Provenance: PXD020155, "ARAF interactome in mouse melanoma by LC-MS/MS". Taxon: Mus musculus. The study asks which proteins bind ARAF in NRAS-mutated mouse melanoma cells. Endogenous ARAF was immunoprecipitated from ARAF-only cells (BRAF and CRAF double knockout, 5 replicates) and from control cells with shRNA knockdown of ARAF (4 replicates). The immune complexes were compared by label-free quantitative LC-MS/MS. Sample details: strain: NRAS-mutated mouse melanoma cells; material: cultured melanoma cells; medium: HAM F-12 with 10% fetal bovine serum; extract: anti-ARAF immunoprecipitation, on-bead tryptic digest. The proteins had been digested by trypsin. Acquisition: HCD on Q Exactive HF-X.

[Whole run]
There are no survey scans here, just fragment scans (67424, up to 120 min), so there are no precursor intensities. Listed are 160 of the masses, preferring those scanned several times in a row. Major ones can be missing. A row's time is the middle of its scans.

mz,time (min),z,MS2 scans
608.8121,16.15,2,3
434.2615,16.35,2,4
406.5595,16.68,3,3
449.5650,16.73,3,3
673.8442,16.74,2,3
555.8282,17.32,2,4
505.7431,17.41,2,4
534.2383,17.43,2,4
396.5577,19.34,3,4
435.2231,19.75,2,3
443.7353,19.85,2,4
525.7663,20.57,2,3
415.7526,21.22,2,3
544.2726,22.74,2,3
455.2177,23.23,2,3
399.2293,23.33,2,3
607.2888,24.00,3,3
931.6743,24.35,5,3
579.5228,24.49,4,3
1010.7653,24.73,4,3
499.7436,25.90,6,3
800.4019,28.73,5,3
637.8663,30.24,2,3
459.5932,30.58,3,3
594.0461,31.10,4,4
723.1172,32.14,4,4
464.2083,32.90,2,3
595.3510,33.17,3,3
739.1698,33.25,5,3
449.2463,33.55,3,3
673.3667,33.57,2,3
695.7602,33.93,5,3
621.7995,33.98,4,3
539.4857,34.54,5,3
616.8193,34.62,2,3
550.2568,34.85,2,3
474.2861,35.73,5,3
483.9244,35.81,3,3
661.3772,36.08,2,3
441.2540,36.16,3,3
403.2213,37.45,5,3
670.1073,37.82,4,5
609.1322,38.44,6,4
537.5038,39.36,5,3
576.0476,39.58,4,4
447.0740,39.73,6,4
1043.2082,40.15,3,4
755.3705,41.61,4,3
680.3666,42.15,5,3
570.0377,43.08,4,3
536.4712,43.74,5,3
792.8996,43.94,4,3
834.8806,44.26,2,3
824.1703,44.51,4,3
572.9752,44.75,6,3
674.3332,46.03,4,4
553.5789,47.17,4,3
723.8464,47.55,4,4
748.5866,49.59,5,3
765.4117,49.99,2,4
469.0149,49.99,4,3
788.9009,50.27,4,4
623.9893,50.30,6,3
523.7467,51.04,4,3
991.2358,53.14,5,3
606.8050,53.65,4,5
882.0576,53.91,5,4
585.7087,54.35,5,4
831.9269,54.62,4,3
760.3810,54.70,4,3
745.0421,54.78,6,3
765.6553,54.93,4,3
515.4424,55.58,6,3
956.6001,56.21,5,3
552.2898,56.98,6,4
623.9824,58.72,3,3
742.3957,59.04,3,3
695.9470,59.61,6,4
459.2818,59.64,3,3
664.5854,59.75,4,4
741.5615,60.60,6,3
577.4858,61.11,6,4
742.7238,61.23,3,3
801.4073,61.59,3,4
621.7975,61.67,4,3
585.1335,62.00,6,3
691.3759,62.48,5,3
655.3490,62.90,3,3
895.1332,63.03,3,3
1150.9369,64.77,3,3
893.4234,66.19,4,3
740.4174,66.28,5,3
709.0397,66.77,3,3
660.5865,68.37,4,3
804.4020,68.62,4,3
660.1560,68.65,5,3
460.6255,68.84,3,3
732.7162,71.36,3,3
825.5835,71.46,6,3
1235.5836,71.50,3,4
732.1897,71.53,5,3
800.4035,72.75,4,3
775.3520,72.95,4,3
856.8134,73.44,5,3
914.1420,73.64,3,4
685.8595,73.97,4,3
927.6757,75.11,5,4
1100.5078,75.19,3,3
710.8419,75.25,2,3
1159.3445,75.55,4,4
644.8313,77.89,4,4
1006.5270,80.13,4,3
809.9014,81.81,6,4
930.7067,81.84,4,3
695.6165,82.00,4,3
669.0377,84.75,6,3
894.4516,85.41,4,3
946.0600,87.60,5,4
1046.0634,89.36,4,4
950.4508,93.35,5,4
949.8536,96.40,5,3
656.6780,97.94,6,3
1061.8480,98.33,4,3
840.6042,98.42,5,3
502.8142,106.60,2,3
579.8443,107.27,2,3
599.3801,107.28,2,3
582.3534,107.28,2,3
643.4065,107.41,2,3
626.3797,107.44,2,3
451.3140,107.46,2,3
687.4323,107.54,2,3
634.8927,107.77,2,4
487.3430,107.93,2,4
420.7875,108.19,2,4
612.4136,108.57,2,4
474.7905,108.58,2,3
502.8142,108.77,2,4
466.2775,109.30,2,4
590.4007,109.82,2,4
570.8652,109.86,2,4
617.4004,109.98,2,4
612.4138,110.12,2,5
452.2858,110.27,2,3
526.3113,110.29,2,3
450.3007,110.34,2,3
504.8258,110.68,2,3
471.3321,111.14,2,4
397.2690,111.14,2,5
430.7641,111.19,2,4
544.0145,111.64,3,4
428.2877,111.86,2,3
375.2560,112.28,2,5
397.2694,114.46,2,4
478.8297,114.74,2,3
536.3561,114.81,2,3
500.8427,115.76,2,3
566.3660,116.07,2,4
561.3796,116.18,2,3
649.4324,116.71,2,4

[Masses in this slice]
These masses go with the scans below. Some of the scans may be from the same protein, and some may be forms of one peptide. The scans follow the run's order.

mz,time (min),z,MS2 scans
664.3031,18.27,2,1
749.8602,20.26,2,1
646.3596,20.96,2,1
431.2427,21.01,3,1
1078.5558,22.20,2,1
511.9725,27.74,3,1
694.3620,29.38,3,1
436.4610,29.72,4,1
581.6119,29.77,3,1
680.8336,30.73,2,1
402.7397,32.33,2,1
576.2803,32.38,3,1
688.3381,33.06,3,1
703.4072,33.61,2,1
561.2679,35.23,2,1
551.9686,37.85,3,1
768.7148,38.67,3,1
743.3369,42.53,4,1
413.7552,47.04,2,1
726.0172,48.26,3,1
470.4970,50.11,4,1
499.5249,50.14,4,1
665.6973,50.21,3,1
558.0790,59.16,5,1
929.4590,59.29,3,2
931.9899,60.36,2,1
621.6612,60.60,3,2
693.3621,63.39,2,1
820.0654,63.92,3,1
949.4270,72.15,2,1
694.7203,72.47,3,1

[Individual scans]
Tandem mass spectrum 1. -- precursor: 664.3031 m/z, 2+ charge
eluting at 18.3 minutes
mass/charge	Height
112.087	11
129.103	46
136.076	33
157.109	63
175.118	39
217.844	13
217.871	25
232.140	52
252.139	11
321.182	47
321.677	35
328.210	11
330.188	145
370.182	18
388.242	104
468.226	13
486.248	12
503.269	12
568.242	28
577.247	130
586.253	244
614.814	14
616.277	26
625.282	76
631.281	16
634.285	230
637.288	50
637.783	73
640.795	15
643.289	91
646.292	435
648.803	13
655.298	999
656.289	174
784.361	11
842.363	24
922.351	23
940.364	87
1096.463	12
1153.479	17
Possible identities:
* (+42.01)-SSYSSDRDRGR, probability 99%
Fragment assignments:
y1 +R: 175.118
y2 +G: 232.140
y3 +R: 388.242
y4 +D: 503.269
y5^2 +R: 330.188
b8: 940.364
b9 +R: 1096.463
b10 +G: 1153.479
b10^2: 577.247
y1-H2O: 157.109
y5-H2O^2: 321.182
y5-NH3^2: 321.677
b8-H2O: 922.351
b10-H2O^2: 568.242
prec-H2O^2: 655.298
immonium R-NH3: 112.087
immonium Y: 136.076

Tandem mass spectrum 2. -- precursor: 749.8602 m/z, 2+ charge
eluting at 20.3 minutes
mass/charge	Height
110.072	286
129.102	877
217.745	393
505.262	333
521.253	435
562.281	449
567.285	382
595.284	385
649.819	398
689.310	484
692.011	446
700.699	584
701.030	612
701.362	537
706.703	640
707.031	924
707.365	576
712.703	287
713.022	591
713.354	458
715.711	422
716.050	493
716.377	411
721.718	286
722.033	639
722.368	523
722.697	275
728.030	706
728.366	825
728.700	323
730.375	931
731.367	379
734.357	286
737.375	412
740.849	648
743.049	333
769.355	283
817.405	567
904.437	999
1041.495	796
Possible identities:
* AEGSLHSSPAGPSSSK, probability 90%
Fragment assignments:
y5: 505.262
y6 +G: 562.281
y8 +PA: 730.375
y9 +S: 817.405
y10 +S: 904.437
y11 +H: 1041.495
y11^2: 521.253
y14^2 +GSL: 649.819
b6: 595.284
y1-H2O: 129.102
a6: 567.285
prec-H2O^2: 740.849
immonium H: 110.072

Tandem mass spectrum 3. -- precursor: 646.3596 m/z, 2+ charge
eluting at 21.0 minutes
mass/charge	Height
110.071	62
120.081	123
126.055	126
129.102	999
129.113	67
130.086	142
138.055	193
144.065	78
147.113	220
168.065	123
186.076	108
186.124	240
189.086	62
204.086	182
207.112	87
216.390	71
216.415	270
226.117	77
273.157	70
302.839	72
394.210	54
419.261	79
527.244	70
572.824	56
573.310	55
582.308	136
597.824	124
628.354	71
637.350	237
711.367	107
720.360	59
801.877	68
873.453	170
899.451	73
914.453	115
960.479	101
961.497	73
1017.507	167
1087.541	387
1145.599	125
Possible identities:
* FGGSRTGPLSGKK, probability 90%
Fragment assignments:
y1 +K: 147.113
y4 +SGK: 419.261
y12^2: 572.824
b9: 873.453
b10 +S: 960.479
b11 +G: 1017.507
b12 +K: 1145.599
b12^2: 573.310
y1-H2O: 129.102
y1-NH3: 130.086
prec-H2O^2: 637.350
internal-SGK: 273.157
immonium F: 120.081
immonium R: 129.113

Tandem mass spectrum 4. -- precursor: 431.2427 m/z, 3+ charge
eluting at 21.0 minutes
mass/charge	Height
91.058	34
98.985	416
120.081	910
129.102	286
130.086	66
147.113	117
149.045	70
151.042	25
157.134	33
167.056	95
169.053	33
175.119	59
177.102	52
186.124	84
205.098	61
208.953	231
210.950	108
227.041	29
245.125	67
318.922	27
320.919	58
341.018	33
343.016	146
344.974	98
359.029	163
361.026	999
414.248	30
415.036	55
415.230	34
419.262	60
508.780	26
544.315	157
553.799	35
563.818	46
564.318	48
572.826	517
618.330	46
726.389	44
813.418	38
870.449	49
The same neutral mass as scan 3, at another charge and at about the same time. Shared peaks include scan 3's y1, y4 and y12^2.
Possible identities:
* FGGSRTGPLSGKK, probability 90%
Fragment assignments:
y1 +K: 147.113
y4 +SGK: 419.262
y11^2: 544.315
y12^2 +G: 572.826
b2 +FG: 205.098
y1-H2O: 129.102
y1-NH3: 130.086
y12-H2O^2: 563.818
y12-NH3^2: 564.318
a2: 177.102
immonium F: 120.081

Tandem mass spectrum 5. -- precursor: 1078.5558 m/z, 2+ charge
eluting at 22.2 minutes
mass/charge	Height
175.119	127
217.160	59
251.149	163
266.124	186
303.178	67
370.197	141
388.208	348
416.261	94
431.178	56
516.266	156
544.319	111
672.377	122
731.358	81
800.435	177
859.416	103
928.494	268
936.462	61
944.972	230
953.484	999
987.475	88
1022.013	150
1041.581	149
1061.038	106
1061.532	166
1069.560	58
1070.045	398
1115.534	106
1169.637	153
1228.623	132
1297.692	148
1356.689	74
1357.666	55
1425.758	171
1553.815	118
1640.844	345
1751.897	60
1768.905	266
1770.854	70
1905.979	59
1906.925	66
Possible identities:
* LHHQSQQQQIQQQQLQR, probability 99%
Fragment assignments:
y1 +R: 175.119
y2 +Q: 303.178
y3 +L: 416.261
y4 +Q: 544.319
y5 +Q: 672.377
y6 +Q: 800.435
y7 +Q: 928.494
y8 +I: 1041.581
y9 +Q: 1169.637
y10 +Q: 1297.692
y11 +Q: 1425.758
y12 +Q: 1553.815
y13 +S: 1640.844
y14 +Q: 1768.905
y15^2 +H: 953.484
y16^2 +H: 1022.013
b2 +LH: 251.149
b3 +H: 388.208
b4 +Q: 516.266
b6 +SQ: 731.358
b7 +Q: 859.416
b8 +Q: 987.475
b9 +Q: 1115.534
b10 +I: 1228.623
y15-NH3^2: 944.972
b3-H2O: 370.197
prec-H2O^2: 1069.560
prec-NH3^2: 1070.045
internal-HQ: 266.124

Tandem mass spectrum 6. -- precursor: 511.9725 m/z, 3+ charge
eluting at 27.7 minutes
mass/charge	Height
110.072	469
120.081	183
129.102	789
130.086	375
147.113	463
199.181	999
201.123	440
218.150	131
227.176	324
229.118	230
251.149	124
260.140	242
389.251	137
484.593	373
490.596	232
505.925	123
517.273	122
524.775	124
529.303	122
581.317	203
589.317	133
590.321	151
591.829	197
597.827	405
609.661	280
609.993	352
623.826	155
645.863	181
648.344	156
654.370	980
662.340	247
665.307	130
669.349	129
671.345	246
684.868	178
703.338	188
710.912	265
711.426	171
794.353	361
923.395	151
Possible identities:
* LIIHFRDIHNKK, probability 99%
Fragment assignments:
y1 +K: 147.113
y3 +NK: 389.251
y8^2: 529.303
y9^2 +H: 597.827
y10^2 +I: 654.370
y11^2 +I: 710.912
b2 +LI: 227.176
y1-H2O: 129.102
y1-NH3: 130.086
y9-NH3^2: 589.317
y10-NH3^2: 645.863
a2: 199.181
internal-DI-CO: 201.123
internal-DI: 229.118
internal-IH: 251.149
immonium H: 110.072
immonium F: 120.081

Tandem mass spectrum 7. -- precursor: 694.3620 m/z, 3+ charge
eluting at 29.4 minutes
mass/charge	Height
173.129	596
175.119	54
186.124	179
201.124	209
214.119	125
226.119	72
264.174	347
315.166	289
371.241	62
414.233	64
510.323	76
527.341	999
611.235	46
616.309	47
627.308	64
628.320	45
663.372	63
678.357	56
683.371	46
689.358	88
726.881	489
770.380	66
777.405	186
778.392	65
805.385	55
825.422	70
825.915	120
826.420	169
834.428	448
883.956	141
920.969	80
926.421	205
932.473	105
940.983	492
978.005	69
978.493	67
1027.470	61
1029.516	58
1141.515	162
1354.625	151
Possible identities:
* TVNVNTPGQSEKPSDPRVR, probability 99%
Fragment assignments:
y1 +R: 175.119
y4 +PRV: 527.341
y4^2: 264.174
y12^2: 678.357
y13^2 +P: 726.881
y14^2 +T: 777.405
y15^2 +N: 834.428
y16^2 +V: 883.956
y17^2 +N: 940.983
b2 +TV: 201.124
b3 +N: 315.166
b4 +V: 414.233
b12^2: 628.320
y15-H2O^2: 825.422
y15-NH3^2: 825.915
y17-NH3^2: 932.473
a2: 173.129
internal-VN-CO: 186.124
internal-VN: 214.119
internal-PGQSEK: 627.308
y15-NH3^2 13C: 826.420

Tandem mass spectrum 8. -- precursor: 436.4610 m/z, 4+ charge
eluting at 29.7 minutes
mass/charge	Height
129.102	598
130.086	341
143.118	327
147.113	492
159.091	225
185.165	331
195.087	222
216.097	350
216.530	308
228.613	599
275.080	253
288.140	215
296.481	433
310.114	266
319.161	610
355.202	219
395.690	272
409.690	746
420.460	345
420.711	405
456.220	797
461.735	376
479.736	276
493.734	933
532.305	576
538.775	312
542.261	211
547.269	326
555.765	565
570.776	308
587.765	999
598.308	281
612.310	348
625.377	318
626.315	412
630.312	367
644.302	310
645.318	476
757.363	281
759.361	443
Possible identities:
* M(+15.99)RRDGWPAMGIHGDK, probability 99%
Fragment assignments:
y1 +K: 147.113
y3 +GD: 319.161
y4 +H: 456.220
y4^2: 228.613
y7 +MGI: 757.363
b4^2: 288.140
b6^2 +GW: 409.690
b8^2 +PA: 493.734
b10^2 +MG: 587.765
b11^2 +I: 644.302
y1-H2O: 129.102
y1-NH3: 130.086
y10-H2O^2: 547.269
prec-CH4SO^4: 420.460
internal-HG: 195.087
internal-HGD: 310.114
immonium W: 159.091
prec-CH4SO^4 13C: 420.711

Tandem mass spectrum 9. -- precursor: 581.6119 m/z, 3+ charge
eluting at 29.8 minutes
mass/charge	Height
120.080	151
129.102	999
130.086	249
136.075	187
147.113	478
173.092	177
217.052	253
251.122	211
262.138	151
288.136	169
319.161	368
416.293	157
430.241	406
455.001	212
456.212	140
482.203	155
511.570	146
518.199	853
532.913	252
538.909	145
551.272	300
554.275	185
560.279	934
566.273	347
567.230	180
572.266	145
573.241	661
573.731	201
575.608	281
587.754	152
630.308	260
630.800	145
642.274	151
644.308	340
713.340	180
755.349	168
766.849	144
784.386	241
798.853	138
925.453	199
Same neutral mass as scan 8, in a different charge state and at about the same time. Recurring here: scan 8's b4^2, b10^2, b11^2, y1, y3 and y4.
Possible identities:
* M(+15.99)RRDGWPAMGIHGDK, probability 95%
Fragment assignments:
y1 +K: 147.113
y2 +D: 262.138
y3 +G: 319.161
y4 +H: 456.212
y9: 925.453
b4^2: 288.136
b10^2: 587.754
b11^2 +I: 644.308
b14^2 +HGD: 798.853
y1-H2O: 129.102
y1-NH3: 130.086
prec-CH4SO^3: 560.279
prec-H2O^3: 575.608

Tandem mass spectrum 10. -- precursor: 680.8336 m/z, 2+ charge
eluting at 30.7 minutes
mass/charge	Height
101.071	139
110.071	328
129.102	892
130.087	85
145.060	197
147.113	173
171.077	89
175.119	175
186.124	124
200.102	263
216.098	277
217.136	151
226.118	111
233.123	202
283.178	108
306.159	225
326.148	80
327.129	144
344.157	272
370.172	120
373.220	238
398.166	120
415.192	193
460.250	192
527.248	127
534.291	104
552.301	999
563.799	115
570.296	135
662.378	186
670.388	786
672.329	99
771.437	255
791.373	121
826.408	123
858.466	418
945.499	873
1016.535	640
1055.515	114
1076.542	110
Possible identities:
* VQRADLENEMR, probability 90%
Fragment assignments:
y1 +R: 175.119
y2 +M: 306.159
y6: 791.373
b5: 570.296
b9: 1055.515
prec-NH3^2: 672.329
immonium Q: 101.071

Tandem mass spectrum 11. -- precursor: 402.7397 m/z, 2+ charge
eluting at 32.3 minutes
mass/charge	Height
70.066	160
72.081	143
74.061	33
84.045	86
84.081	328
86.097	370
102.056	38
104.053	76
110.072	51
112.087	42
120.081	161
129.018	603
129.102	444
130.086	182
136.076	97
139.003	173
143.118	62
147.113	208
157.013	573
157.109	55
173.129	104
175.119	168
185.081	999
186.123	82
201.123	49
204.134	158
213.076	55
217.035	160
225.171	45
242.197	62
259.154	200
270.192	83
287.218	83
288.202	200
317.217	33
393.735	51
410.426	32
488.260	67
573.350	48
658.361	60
Possible identities:
* RLMSLGK, probability 90%
Fragment assignments:
y1 +K: 147.113
y2 +G: 204.134
y3 +L: 317.217
b2 +RL: 270.192
b4 +MS: 488.260
b6 +LG: 658.361
y1-H2O: 129.102
y1-NH3: 130.086
y2-H2O: 186.123
a2: 242.197
prec-H2O^2: 393.735
immonium K-NH3: 84.081
immonium L/I: 86.097
immonium M: 104.053
immonium R-NH3: 112.087

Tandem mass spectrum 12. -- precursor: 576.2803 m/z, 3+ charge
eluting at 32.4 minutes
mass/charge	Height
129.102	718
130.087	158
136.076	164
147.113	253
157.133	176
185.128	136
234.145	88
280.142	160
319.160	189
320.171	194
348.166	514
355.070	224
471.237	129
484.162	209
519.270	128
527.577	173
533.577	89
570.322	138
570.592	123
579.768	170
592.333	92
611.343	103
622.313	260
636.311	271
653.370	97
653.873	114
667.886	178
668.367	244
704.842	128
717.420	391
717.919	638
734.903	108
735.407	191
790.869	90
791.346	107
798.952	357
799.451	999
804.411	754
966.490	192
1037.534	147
Relative to scan 9, the neutral mass is about 15.99 Da lighter. The peaks in common include scan 9's y1 and y3. Moved by the same mass, divided by the ion's charge: that scan's b4^2 to 280.142, b10^2 to 579.768, b11^2 to 636.311, b14^2 to 790.869.
Possible identities:
* MRRDGWPAMGIHGDK, probability 90%
Fragment assignments:
y1 +K: 147.113
y3 +GD: 319.160
b4^2: 280.142
b10^2: 579.768
b11^2 +I: 636.311
b12^2 +H: 704.842
b14^2 +GD: 790.869
y1-H2O: 129.102
y1-NH3: 130.087

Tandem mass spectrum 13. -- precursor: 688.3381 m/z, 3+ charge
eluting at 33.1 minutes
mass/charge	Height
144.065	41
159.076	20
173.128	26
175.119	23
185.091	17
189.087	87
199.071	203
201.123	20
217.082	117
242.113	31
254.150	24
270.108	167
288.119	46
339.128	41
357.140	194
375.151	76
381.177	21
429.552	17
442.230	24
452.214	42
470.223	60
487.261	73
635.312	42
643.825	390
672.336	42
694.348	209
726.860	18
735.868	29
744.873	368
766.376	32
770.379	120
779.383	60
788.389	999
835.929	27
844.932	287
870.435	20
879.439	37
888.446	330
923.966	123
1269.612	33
Possible identities:
* DTASLSTTPSESPRAQATSR, probability 90%
Fragment assignments:
y1 +R: 175.119
y9^2: 487.261
y12^2 +PSE: 643.825
y13^2 +T: 694.348
y14^2 +T: 744.873
y15^2 +S: 788.389
y16^2 +L: 844.932
y17^2 +S: 888.446
y18^2 +A: 923.966
b2 +DT: 217.082
b3 +A: 288.119
b4 +S: 375.151
y12-NH3: 1269.612
y12-NH3^2: 635.312
y14-H2O^2: 735.868
y15-H2O^2: 779.383
y16-H2O^2: 835.929
y17-H2O^2: 879.439
b2-H2O: 199.071
b3-H2O: 270.108
b4-H2O: 357.140
b5-H2O: 470.223
a2: 189.087
internal-AS: 159.076
internal-SL-CO: 173.128
internal-PS: 185.091
internal-SL: 201.123

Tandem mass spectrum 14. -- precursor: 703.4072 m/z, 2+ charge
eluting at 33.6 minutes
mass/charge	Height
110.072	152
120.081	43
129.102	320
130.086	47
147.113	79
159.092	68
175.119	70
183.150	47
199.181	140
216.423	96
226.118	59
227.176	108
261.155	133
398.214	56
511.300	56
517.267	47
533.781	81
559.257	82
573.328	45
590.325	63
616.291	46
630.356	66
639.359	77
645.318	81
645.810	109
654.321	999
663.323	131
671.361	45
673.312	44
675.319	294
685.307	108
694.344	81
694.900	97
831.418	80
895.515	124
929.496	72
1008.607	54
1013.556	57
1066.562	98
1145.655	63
Against scan 6, the neutral mass is about 128.10 Da lighter. Recurring here: scan 6's b2 and y1. Moved by the same mass, divided by the ion's charge: scan 6's y3 to 261.155 (y2 here), y9^2 to 533.781 (y8^2 here), y10^2 to 590.325 (y9^2 here).
Possible identities:
* LIIHFRDIHNK, probability 99%
Fragment assignments:
y1 +K: 147.113
y2 +N: 261.155
y3 +H: 398.214
y4 +I: 511.300
y7 +FRD: 929.496
y8 +H: 1066.562
y8^2: 533.781
y9^2 +I: 590.325
b2 +LI: 227.176
b7: 895.515
b8 +I: 1008.607
b9 +H: 1145.655
b9^2: 573.328
b10^2 +N: 630.356
y1-H2O: 129.102
y1-NH3: 130.086
a2: 199.181
prec-NH3^2: 694.900
immonium H: 110.072
immonium F: 120.081

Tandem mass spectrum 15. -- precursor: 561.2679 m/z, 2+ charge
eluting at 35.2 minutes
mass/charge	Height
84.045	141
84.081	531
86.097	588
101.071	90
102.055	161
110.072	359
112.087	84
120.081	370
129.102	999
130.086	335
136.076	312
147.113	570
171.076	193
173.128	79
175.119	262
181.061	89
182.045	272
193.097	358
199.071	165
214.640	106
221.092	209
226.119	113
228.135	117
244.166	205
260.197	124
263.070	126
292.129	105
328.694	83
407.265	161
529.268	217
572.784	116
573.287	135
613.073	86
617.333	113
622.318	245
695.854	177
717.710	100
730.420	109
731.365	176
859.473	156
Possible identities:
* DM(+15.99)ESHVFLK, probability 99%
Fragment assignments:
y1 +K: 147.113
y2 +L: 260.197
y3 +F: 407.265
y6 +SHV: 730.420
y7 +E: 859.473
b2 +DM(+15.99): 263.070
y1-H2O: 129.102
y1-NH3: 130.086
b2-CH4SO: 199.071
prec-CH4SO^2: 529.268
immonium E-H2O: 84.045
immonium K-NH3: 84.081
immonium L/I: 86.097
immonium E: 102.055
immonium H: 110.072
immonium F: 120.081

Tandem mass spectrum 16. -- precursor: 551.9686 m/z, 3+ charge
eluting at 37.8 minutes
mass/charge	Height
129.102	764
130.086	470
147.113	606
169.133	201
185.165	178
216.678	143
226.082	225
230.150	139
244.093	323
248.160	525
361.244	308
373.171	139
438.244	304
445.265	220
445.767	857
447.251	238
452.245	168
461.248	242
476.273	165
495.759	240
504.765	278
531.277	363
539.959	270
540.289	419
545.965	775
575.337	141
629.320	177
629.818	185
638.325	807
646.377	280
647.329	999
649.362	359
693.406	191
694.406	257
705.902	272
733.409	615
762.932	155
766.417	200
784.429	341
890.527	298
Possible identities:
* ENILRASHSAVDITK, probability 99%
Fragment assignments:
y1 +K: 147.113
y2 +T: 248.160
y3 +I: 361.244
y4 +D: 476.273
y5 +V: 575.337
y6 +A: 646.377
y7 +S: 733.409
y12^2: 649.362
y13^2 +I: 705.902
y14^2 +N: 762.932
b2 +EN: 244.093
b7: 784.429
b8^2 +H: 461.248
b9^2 +S: 504.765
b12^2 +AVD: 647.329
y1-H2O: 129.102
y1-NH3: 130.086
y2-H2O: 230.150
b2-H2O: 226.082
b4-H2O: 452.245
b7-H2O: 766.417
b9-H2O^2: 495.759
b10-H2O^2: 531.277
b12-H2O^2: 638.325
prec-H2O^3: 545.965
internal-SAVD: 373.171

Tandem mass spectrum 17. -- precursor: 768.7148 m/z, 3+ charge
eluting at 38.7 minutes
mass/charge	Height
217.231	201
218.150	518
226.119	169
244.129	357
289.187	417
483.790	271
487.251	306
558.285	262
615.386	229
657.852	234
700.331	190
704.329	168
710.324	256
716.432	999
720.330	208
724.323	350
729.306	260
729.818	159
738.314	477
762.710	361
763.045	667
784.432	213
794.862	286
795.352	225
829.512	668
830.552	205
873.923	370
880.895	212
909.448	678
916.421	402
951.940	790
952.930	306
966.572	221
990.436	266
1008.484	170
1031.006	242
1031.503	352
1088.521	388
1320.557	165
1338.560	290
Possible identities:
* KDSGVASTEDSSSSHITAAALAAK, probability 99%
Fragment assignments:
y2 +AK: 218.150
y3 +A: 289.187
y7: 615.386
y8 +T: 716.432
y9 +I: 829.512
y10 +H: 966.572
y10^2: 483.790
y14^2: 657.852
y18^2: 873.923
y19^2 +A: 909.448
y22^2 +SGV: 1031.006
y23^2 +D: 1088.521
b2 +KD: 244.129
b5 +SGV: 487.251
b6 +A: 558.285
b10: 990.436
b14: 1338.560
b15^2 +H: 738.314
b16^2 +I: 794.862
b18^2 +TA: 880.895
b19^2 +A: 916.421
b20^2 +A: 951.940
b21^2 +L: 1008.484
b2-H2O: 226.119
b14-H2O: 1320.557
b15-H2O^2: 729.306
prec-H2O^3: 762.710
prec-NH3^3: 763.045
y22^2 13C: 1031.503

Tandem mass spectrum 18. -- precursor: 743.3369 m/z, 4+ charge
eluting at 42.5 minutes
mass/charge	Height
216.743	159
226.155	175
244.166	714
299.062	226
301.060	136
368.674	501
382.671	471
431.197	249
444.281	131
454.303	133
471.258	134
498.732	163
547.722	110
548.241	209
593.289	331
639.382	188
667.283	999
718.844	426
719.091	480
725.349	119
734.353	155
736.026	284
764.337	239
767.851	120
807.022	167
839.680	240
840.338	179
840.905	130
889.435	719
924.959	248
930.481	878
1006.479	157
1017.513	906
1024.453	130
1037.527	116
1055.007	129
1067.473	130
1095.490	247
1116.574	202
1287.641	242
Possible identities:
* YRDYS(+79.97)PPYAPSHQQYSSSHNAPLPK, probability 85%
Fragment assignments:
y2 +PK: 244.166
y4 +PL: 454.303
y6 +NA: 639.382
y10: 1037.527
y15^2: 840.905
y16^2 +P: 889.435
y16^3: 593.289
y17^2 +A: 924.959
y18^2 +Y: 1006.479
y19^2 +P: 1055.007
y20^3 +P: 736.026
b21^3: 839.680
y2-H2O: 226.155
b5-H3PO4: 667.283
b6-H3PO4: 764.337
b6-H3PO4^2: 382.671
b7-H3PO4^2: 431.197
b8-H3PO4: 1024.453
b9-H3PO4: 1095.490
b9-H3PO4^2: 548.241
prec-H3PO4^4: 718.844
prec-H3PO4^4 13C: 719.091

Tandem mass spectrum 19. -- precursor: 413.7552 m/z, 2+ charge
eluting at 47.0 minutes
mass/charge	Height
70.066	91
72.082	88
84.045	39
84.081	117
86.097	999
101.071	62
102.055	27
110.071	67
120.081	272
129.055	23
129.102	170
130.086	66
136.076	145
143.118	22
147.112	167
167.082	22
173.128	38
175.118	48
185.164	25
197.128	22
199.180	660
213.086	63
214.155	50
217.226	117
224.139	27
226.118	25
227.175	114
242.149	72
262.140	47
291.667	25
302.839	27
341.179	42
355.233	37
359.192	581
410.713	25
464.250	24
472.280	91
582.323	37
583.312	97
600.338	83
Possible identities:
* LLQLPDK, probability 98%
Fragment assignments:
y1 +K: 147.112
y2 +D: 262.140
y3 +P: 359.192
y4 +L: 472.280
y5 +Q: 600.338
b2 +LL: 227.175
b3 +Q: 355.233
y1-H2O: 129.102
y1-NH3: 130.086
y3-H2O: 341.179
y5-H2O: 582.323
y5-NH3: 583.312
y5-H2O^2: 291.667
a2: 199.180
internal-PD: 213.086
internal-LQ-CO: 214.155
internal-LQ: 242.149
immonium P: 70.066
immonium Q-NH3: 84.045
immonium K-NH3: 84.081
immonium L/I: 86.097
immonium Q: 101.071

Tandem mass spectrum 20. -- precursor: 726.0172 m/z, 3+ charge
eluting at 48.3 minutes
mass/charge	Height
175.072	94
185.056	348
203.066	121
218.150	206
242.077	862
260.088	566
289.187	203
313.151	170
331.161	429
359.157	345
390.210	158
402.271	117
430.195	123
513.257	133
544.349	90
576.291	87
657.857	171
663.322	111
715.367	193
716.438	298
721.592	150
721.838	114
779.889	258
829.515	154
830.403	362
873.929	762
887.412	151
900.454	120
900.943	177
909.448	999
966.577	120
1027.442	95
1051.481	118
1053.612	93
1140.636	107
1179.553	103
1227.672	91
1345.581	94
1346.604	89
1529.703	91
Compared with scan 17, this peptide measures about 128.09 Da lighter. The peaks in common include that scan's y2, y3, y8, y9, y10, y14^2, y18^2 and y19^2. Shifted by that mass: scan 17's b5 to 359.157 (b4 here), b6 to 430.195 (b5 here).
Possible identities:
* DSGVASTEDSSSSHITAAALAAK, probability 99%
Fragment assignments:
y2 +AK: 218.150
y3 +A: 289.187
y4 +L: 402.271
y6 +AA: 544.349
y8 +TA: 716.438
y9 +I: 829.515
y10 +H: 966.577
y11 +S: 1053.612
y12 +S: 1140.636
y13 +S: 1227.672
y14^2 +S: 657.857
y15^2 +D: 715.367
y16^2 +E: 779.889
y18^2 +ST: 873.929
y19^2 +A: 909.448
b2 +DS: 203.066
b3 +G: 260.088
b4 +V: 359.157
b5 +A: 430.195
y19-NH3^2: 900.943
b2-H2O: 185.056
b3-H2O: 242.077
a2: 175.072
a4: 331.161

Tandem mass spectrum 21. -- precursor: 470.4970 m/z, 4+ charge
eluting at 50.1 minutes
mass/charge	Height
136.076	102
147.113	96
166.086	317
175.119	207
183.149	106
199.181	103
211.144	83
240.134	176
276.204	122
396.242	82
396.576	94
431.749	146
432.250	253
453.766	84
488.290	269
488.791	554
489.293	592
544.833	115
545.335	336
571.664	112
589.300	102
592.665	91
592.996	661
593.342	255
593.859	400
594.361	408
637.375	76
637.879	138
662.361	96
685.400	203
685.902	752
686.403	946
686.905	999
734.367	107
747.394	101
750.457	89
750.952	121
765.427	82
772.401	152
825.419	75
Possible identities:
* LIRLMEEIM(+15.99)SEKENK, probability 40%
* LIRLM(+15.99)EEIMSEKENK, probability 20%
Localization is not certain.
Fragment assignments for the first candidate:
y1 +K: 147.113
y6: 734.367
y14^3: 589.300
a2: 199.181

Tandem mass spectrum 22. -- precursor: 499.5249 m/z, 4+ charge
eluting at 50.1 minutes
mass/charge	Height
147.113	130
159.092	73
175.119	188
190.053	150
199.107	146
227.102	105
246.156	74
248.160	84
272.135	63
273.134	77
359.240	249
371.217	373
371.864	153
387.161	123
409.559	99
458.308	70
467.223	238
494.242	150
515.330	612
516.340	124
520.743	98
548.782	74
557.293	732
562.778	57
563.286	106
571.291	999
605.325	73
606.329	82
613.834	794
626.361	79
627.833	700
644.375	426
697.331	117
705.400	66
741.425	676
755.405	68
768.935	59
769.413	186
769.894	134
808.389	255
Possible identities:
* RDDKERPPFIPEGVIAR, probability 99%
Fragment assignments:
y1 +R: 175.119
y2 +A: 246.156
y3 +I: 359.240
y4 +V: 458.308
y5 +G: 515.330
y6 +E: 644.375
y7 +P: 741.425
y7^2: 371.217
b2 +RD: 272.135
b3 +D: 387.161
b9^2: 571.291
b10^2 +I: 627.833
y6-H2O: 626.361
b9-NH3^2: 562.778
internal-PE-CO: 199.107
internal-PE: 227.102

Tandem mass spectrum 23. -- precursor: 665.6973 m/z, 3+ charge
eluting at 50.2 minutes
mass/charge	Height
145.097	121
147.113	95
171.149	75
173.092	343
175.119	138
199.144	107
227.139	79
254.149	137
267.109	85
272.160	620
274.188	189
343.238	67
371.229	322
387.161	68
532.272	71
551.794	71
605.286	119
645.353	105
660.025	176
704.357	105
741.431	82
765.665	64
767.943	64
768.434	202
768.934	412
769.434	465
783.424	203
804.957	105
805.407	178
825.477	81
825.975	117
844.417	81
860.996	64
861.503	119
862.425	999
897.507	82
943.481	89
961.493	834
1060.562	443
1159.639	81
The same neutral mass as scan 22, at another charge and at about the same time. The peaks in common include scan 22's b3, y1 and y7.
Possible identities:
* RDDKERPPFIPEGVIAR, probability 60%
Fragment assignments:
y1 +R: 175.119
y7: 741.431
y14^2: 804.957
b3 +RDD: 387.161
prec-NH3^3: 660.025

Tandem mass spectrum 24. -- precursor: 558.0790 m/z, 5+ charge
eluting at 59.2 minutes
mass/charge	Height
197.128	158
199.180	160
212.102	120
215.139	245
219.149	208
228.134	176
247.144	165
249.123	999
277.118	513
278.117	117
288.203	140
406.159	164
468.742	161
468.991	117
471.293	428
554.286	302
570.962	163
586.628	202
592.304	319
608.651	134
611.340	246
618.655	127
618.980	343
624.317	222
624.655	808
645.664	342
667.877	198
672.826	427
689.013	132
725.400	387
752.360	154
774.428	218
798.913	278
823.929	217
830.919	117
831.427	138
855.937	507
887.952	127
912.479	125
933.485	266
Possible identities:
* FVINYDYPNSSEDYIHRIGRTAR, probability 60%
Fragment assignments:
y14^2: 830.919
y14^3: 554.286
y15^2 +N: 887.952
y15^3: 592.304
y16^3 +P: 624.655
b2 +FV: 247.144
b6: 752.360
a2: 219.149
y14^2 13C: 831.427

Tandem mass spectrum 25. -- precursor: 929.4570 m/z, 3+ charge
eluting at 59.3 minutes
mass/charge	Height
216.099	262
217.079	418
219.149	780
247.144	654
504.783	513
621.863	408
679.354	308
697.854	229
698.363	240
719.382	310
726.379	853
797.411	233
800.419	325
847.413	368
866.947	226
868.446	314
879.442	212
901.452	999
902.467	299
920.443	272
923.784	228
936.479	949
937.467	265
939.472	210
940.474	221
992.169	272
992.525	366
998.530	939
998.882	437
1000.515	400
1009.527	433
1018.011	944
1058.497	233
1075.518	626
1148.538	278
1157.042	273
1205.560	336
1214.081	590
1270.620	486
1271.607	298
Possible identities:
* FVINYDYPNSSEDYIHRIGRTAR, probability 90%
Fragment assignments:
y10^2: 621.863
y16^2: 936.479
y17^2 +Y: 1018.011
y18^2 +D: 1075.518
y20^2 +NY: 1214.081
y21^2 +I: 1270.620
y21^3: 847.413
b2 +FV: 247.144
y15-NH3^2: 879.442
y19-NH3^2: 1148.538
y20-NH3^2: 1205.560
a2: 219.149
prec-NH3^3: 923.784

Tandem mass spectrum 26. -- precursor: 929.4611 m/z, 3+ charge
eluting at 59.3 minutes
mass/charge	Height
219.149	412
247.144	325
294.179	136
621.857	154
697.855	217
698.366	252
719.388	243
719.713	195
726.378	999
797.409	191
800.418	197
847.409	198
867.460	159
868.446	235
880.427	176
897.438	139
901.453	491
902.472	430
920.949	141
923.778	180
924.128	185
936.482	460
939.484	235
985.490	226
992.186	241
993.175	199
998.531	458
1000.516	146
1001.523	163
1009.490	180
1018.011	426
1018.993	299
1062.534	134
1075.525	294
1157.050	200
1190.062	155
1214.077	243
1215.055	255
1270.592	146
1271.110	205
The same precursor as scan 25 and at about the same time. Shared peaks include that scan's b2, y10^2, y16^2, y17^2, y18^2, y20^2 and y21^3.
Possible identities:
* FVINYDYPNSSEDYIHRIGRTAR, probability 90%
Fragment assignments:
y10^2: 621.857
y16^2: 936.482
y17^2 +Y: 1018.011
y18^2 +D: 1075.525
y19^2 +Y: 1157.050
y20^2 +N: 1214.077
y21^3 +I: 847.409
b2 +FV: 247.144
b21^2: 1271.110
y17-NH3^2: 1009.490
a2: 219.149
prec-NH3^3: 923.778

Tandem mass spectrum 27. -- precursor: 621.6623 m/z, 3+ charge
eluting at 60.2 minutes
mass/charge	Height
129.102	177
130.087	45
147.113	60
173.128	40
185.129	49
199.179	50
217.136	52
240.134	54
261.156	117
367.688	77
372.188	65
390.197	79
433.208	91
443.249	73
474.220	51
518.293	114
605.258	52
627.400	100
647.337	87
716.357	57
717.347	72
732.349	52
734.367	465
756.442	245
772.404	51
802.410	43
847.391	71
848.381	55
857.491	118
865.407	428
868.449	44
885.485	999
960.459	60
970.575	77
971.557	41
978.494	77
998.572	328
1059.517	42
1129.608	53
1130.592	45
Possible identities:
* LIRLMEEIMSEKENK, probability 99%
Fragment assignments:
y1 +K: 147.113
y2 +N: 261.156
y3 +E: 390.197
y4 +K: 518.293
y5 +E: 647.337
y6 +S: 734.367
y6^2: 367.688
y7 +M: 865.407
y7^2: 433.208
y8 +I: 978.494
b5: 627.400
b6 +E: 756.442
b7 +E: 885.485
b7^2: 443.249
b8 +I: 998.572
b9 +M: 1129.608
y1-H2O: 129.102
y1-NH3: 130.087
y3-H2O: 372.188
y6-H2O: 716.357
y6-NH3: 717.347
y7-H2O: 847.391
y7-NH3: 848.381
a2: 199.179
a7: 857.491
a8: 970.575
internal-SEKE: 474.220

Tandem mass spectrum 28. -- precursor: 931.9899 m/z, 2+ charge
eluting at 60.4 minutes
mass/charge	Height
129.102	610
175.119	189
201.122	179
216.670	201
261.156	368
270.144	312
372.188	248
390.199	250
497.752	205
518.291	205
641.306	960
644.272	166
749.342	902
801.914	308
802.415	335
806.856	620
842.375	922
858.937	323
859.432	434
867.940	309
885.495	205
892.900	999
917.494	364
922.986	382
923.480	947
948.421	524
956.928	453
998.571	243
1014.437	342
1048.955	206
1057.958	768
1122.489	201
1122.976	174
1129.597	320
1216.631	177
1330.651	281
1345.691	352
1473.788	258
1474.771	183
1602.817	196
Same neutral mass as scan 27, at another charge and at about the same time. Recurring here: scan 27's b7, b8, b9, y2, y3 and y4.
Possible identities:
* LIRLMEEIMSEKENK, probability 99%
Fragment assignments:
y2 +NK: 261.156
y3 +E: 390.199
y4 +K: 518.291
b7: 885.495
b8 +I: 998.571
b9 +M: 1129.597
b10 +S: 1216.631
b11 +E: 1345.691
b12 +K: 1473.788
b13 +E: 1602.817
b13^2: 801.914
b14^2 +N: 858.937
y1-H2O: 129.102
y3-H2O: 372.188
prec-H2O^2: 922.986
prec-NH3^2: 923.480
b13^2 13C: 802.415
b14^2 13C: 859.432

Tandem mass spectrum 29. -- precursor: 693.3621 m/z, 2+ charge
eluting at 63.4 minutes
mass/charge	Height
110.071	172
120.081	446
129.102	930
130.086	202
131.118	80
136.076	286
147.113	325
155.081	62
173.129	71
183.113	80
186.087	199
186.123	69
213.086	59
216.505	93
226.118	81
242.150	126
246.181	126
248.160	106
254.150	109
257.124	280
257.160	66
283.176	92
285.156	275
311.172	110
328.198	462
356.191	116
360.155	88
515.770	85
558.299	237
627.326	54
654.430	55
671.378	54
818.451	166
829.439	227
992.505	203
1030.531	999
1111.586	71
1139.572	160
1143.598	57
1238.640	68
Possible identities:
* AGAGVPDFLPSAQR, probability 90%
Fragment assignments:
y5: 558.299
y6 +L: 671.378
y7 +F: 818.451
y9 +PD: 1030.531
y9^2: 515.770
b4: 257.124
b5 +V: 356.191
y10-H2O: 1111.586
a5: 328.198
internal-GAG: 186.087
internal-GVP: 254.150
internal-GAGV: 285.156
internal-PDF: 360.155
immonium F: 120.081

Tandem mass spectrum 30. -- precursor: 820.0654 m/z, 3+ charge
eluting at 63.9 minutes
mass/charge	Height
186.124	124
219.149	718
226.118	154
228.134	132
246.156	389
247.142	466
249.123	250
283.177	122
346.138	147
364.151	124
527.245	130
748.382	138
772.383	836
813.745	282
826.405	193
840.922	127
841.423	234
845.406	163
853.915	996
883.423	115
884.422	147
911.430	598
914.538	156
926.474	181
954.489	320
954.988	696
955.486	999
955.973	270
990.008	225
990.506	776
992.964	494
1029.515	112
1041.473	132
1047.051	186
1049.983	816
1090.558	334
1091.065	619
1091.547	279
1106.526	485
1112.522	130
Against scan 25, this peptide measures about 328.17 Da lighter. Recurring here: that scan's b2. Shifted by that mass, divided by the ion's charge: scan 25's y16^2 to 772.383 (y13^2 here), y17^2 to 853.915 (y14^2 here), y18^2 to 911.430 (y15^2 here), y20^2 to 1049.983 (y17^2 here), y21^2 to 1106.526 (y18^2 here).
Possible identities:
* FVINYDYPNSSEDYIHRIGR, probability 90%
Fragment assignments:
y7: 914.538
y13^2: 772.383
y14^2 +Y: 853.915
y15^2 +D: 911.430
y16^2 +Y: 992.964
y17^2 +N: 1049.983
y18^2 +I: 1106.526
b2 +FV: 247.142
y14-NH3^2: 845.406
y17-NH3^2: 1041.473
a2: 219.149
internal-IN: 228.134

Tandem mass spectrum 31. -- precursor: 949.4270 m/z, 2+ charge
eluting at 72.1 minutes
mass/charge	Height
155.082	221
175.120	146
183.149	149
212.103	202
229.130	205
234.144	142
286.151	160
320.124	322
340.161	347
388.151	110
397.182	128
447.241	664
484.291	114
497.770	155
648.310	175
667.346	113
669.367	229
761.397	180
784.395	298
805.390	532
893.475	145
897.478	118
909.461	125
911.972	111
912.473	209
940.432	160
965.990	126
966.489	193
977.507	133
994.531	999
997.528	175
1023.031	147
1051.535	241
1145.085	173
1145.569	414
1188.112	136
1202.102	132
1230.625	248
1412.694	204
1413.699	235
Possible identities:
* (+42.01)-MDVSGQETDWRSAAFR, probability 90%
Fragment assignments:
y1 +R: 175.120
y7: 893.475
y14^2: 805.390
b3 +(+42.01)-MDV: 388.151
y4-NH3: 447.241
prec-H2O^2: 940.432
Likely also present: GDFFPPERPQQLPHGLGGIGMGLGPGGQPIDANHLSK (4+, m/z 948.73): y2 234.144, b3 320.124, y4 484.291, y6 669.367, y7 784.395, y8 897.478, y9 994.531, b12 1412.694

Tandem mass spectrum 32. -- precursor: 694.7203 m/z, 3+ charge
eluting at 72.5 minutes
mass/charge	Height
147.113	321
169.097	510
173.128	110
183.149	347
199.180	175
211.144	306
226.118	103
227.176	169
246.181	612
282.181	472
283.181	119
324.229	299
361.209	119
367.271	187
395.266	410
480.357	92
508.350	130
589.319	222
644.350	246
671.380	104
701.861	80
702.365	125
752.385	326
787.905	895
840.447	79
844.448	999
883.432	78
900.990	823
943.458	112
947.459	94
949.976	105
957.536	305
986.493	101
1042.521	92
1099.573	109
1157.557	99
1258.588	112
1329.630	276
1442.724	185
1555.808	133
Possible identities:
* APILIATDVASRGLDVEDVK, probability 99%
Fragment assignments:
y1 +K: 147.113
y2 +V: 246.181
y3 +D: 361.209
y5 +VE: 589.319
y12^2: 644.350
y13^2 +D: 701.861
y14^2 +T: 752.385
y15^2 +A: 787.905
y16^2 +I: 844.448
y17^2 +L: 900.990
y18^2 +I: 957.536
b2 +AP: 169.097
b3 +I: 282.181
b4 +L: 395.266
b5 +I: 508.350
y10-H2O: 1099.573
a4: 367.271
a5: 480.357
internal-PI-CO: 183.149
internal-IL-CO: 199.180
internal-PI: 211.144
internal-IL: 227.176
internal-PIL: 324.229
y13^2 13C: 702.365

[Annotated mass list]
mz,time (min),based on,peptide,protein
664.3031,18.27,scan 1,(+42.01)-SSYSSDRDRGR,Ddx5
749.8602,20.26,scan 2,AEGSLHSSPAGPSSSK,Zc3h4
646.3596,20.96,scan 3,FGGSRTGPLSGKK,Ddx5
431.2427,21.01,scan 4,FGGSRTGPLSGKK,Ddx5
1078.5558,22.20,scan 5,LHHQSQQQQIQQQQLQR,Med15
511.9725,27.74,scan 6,LIIHFRDIHNKK,Med15
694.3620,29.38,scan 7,TVNVNTPGQSEKPSDPRVR,Zc3h4
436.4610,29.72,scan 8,M(+15.99)RRDGWPAMGIHGDK,Ddx5
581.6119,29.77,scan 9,M(+15.99)RRDGWPAMGIHGDK,Ddx5
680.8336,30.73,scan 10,VQRADLENEMR,Gtpbp4
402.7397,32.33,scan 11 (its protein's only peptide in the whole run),RLMSLGK,Sardh (rests on one peptide)
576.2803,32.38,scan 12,MRRDGWPAMGIHGDK,Ddx5
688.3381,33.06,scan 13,DTASLSTTPSESPRAQATSR,Gphn
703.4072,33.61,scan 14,LIIHFRDIHNK,Med15
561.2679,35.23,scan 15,DM(+15.99)ESHVFLK,Med15
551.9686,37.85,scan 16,ENILRASHSAVDITK,Gphn
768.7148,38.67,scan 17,KDSGVASTEDSSSSHITAAALAAK,Gphn
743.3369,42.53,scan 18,YRDYS(+79.97)PPYAPSHQQYSSSHNAPLPK,Zc3h4
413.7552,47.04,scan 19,LLQLPDK,Med15
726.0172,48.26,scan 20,DSGVASTEDSSSSHITAAALAAK,Gphn
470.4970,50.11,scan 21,LIRLMEEIM(+15.99)SEKENK (only a guess),"Ddx5, if the peptide is right"
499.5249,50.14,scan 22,RDDKERPPFIPEGVIAR,Gtpbp4
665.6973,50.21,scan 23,RDDKERPPFIPEGVIAR (uncertain),"Gtpbp4, if the peptide is right"
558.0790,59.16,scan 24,FVINYDYPNSSEDYIHRIGRTAR (uncertain),"Ddx5, if the peptide is right"
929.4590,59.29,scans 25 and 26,FVINYDYPNSSEDYIHRIGRTAR,Ddx5
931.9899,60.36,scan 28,LIRLMEEIMSEKENK,Ddx5
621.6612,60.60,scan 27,LIRLMEEIMSEKENK,Ddx5
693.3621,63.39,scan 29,AGAGVPDFLPSAQR,Zc3h4
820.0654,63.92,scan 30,FVINYDYPNSSEDYIHRIGR,Ddx5
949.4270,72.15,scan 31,(+42.01)-MDVSGQETDWRSAAFR,Med15
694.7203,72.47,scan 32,APILIATDVASRGLDVEDVK,Ddx5 (or a close relative)

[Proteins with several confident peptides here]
- Scans 1, 3, 4, 8, 9, 12, 25, 26, 27, 28, 30 and 32: 7 peptides of Probable ATP-dependent RNA helicase DDX5 (Ddx5, Q61656). These scans cover residues 2-12, 21-33, 329-343, 361-375 and 392-434 of its 614 residues. 1 of the peptides could also come from a close relative. Scans 21 and 24 may belong here too.
- Scans 2, 7, 18 and 29: 4 peptides of Zinc finger CCCH domain-containing protein 4 (Zc3h4, Q6ZPZ3). These scans cover residues 155-179, 764-777, 910-925 and 1057-1075 of its 1304 residues.
- Scans 5, 6, 14, 15, 19 and 31: 6 peptides of Mediator of RNA polymerase II transcription subunit 15 (Med15, Q924H2). These scans cover residues 1-16, 40-48, 62-73, 227-243 and 761-767 of its 789 residues.
- Scans 10 and 22: 2 peptides of GTP-binding protein 4 (Gtpbp4, Q99ME9). These scans cover residues 368-384 and 515-525 of its 634 residues. Scan 23 may belong here too.
- Scans 13, 16, 17 and 20: 4 peptides of Gephyrin (Gphn, Q8BUV3). These scans cover residues 220-243, 259-278 and 330-344 of its 769 residues.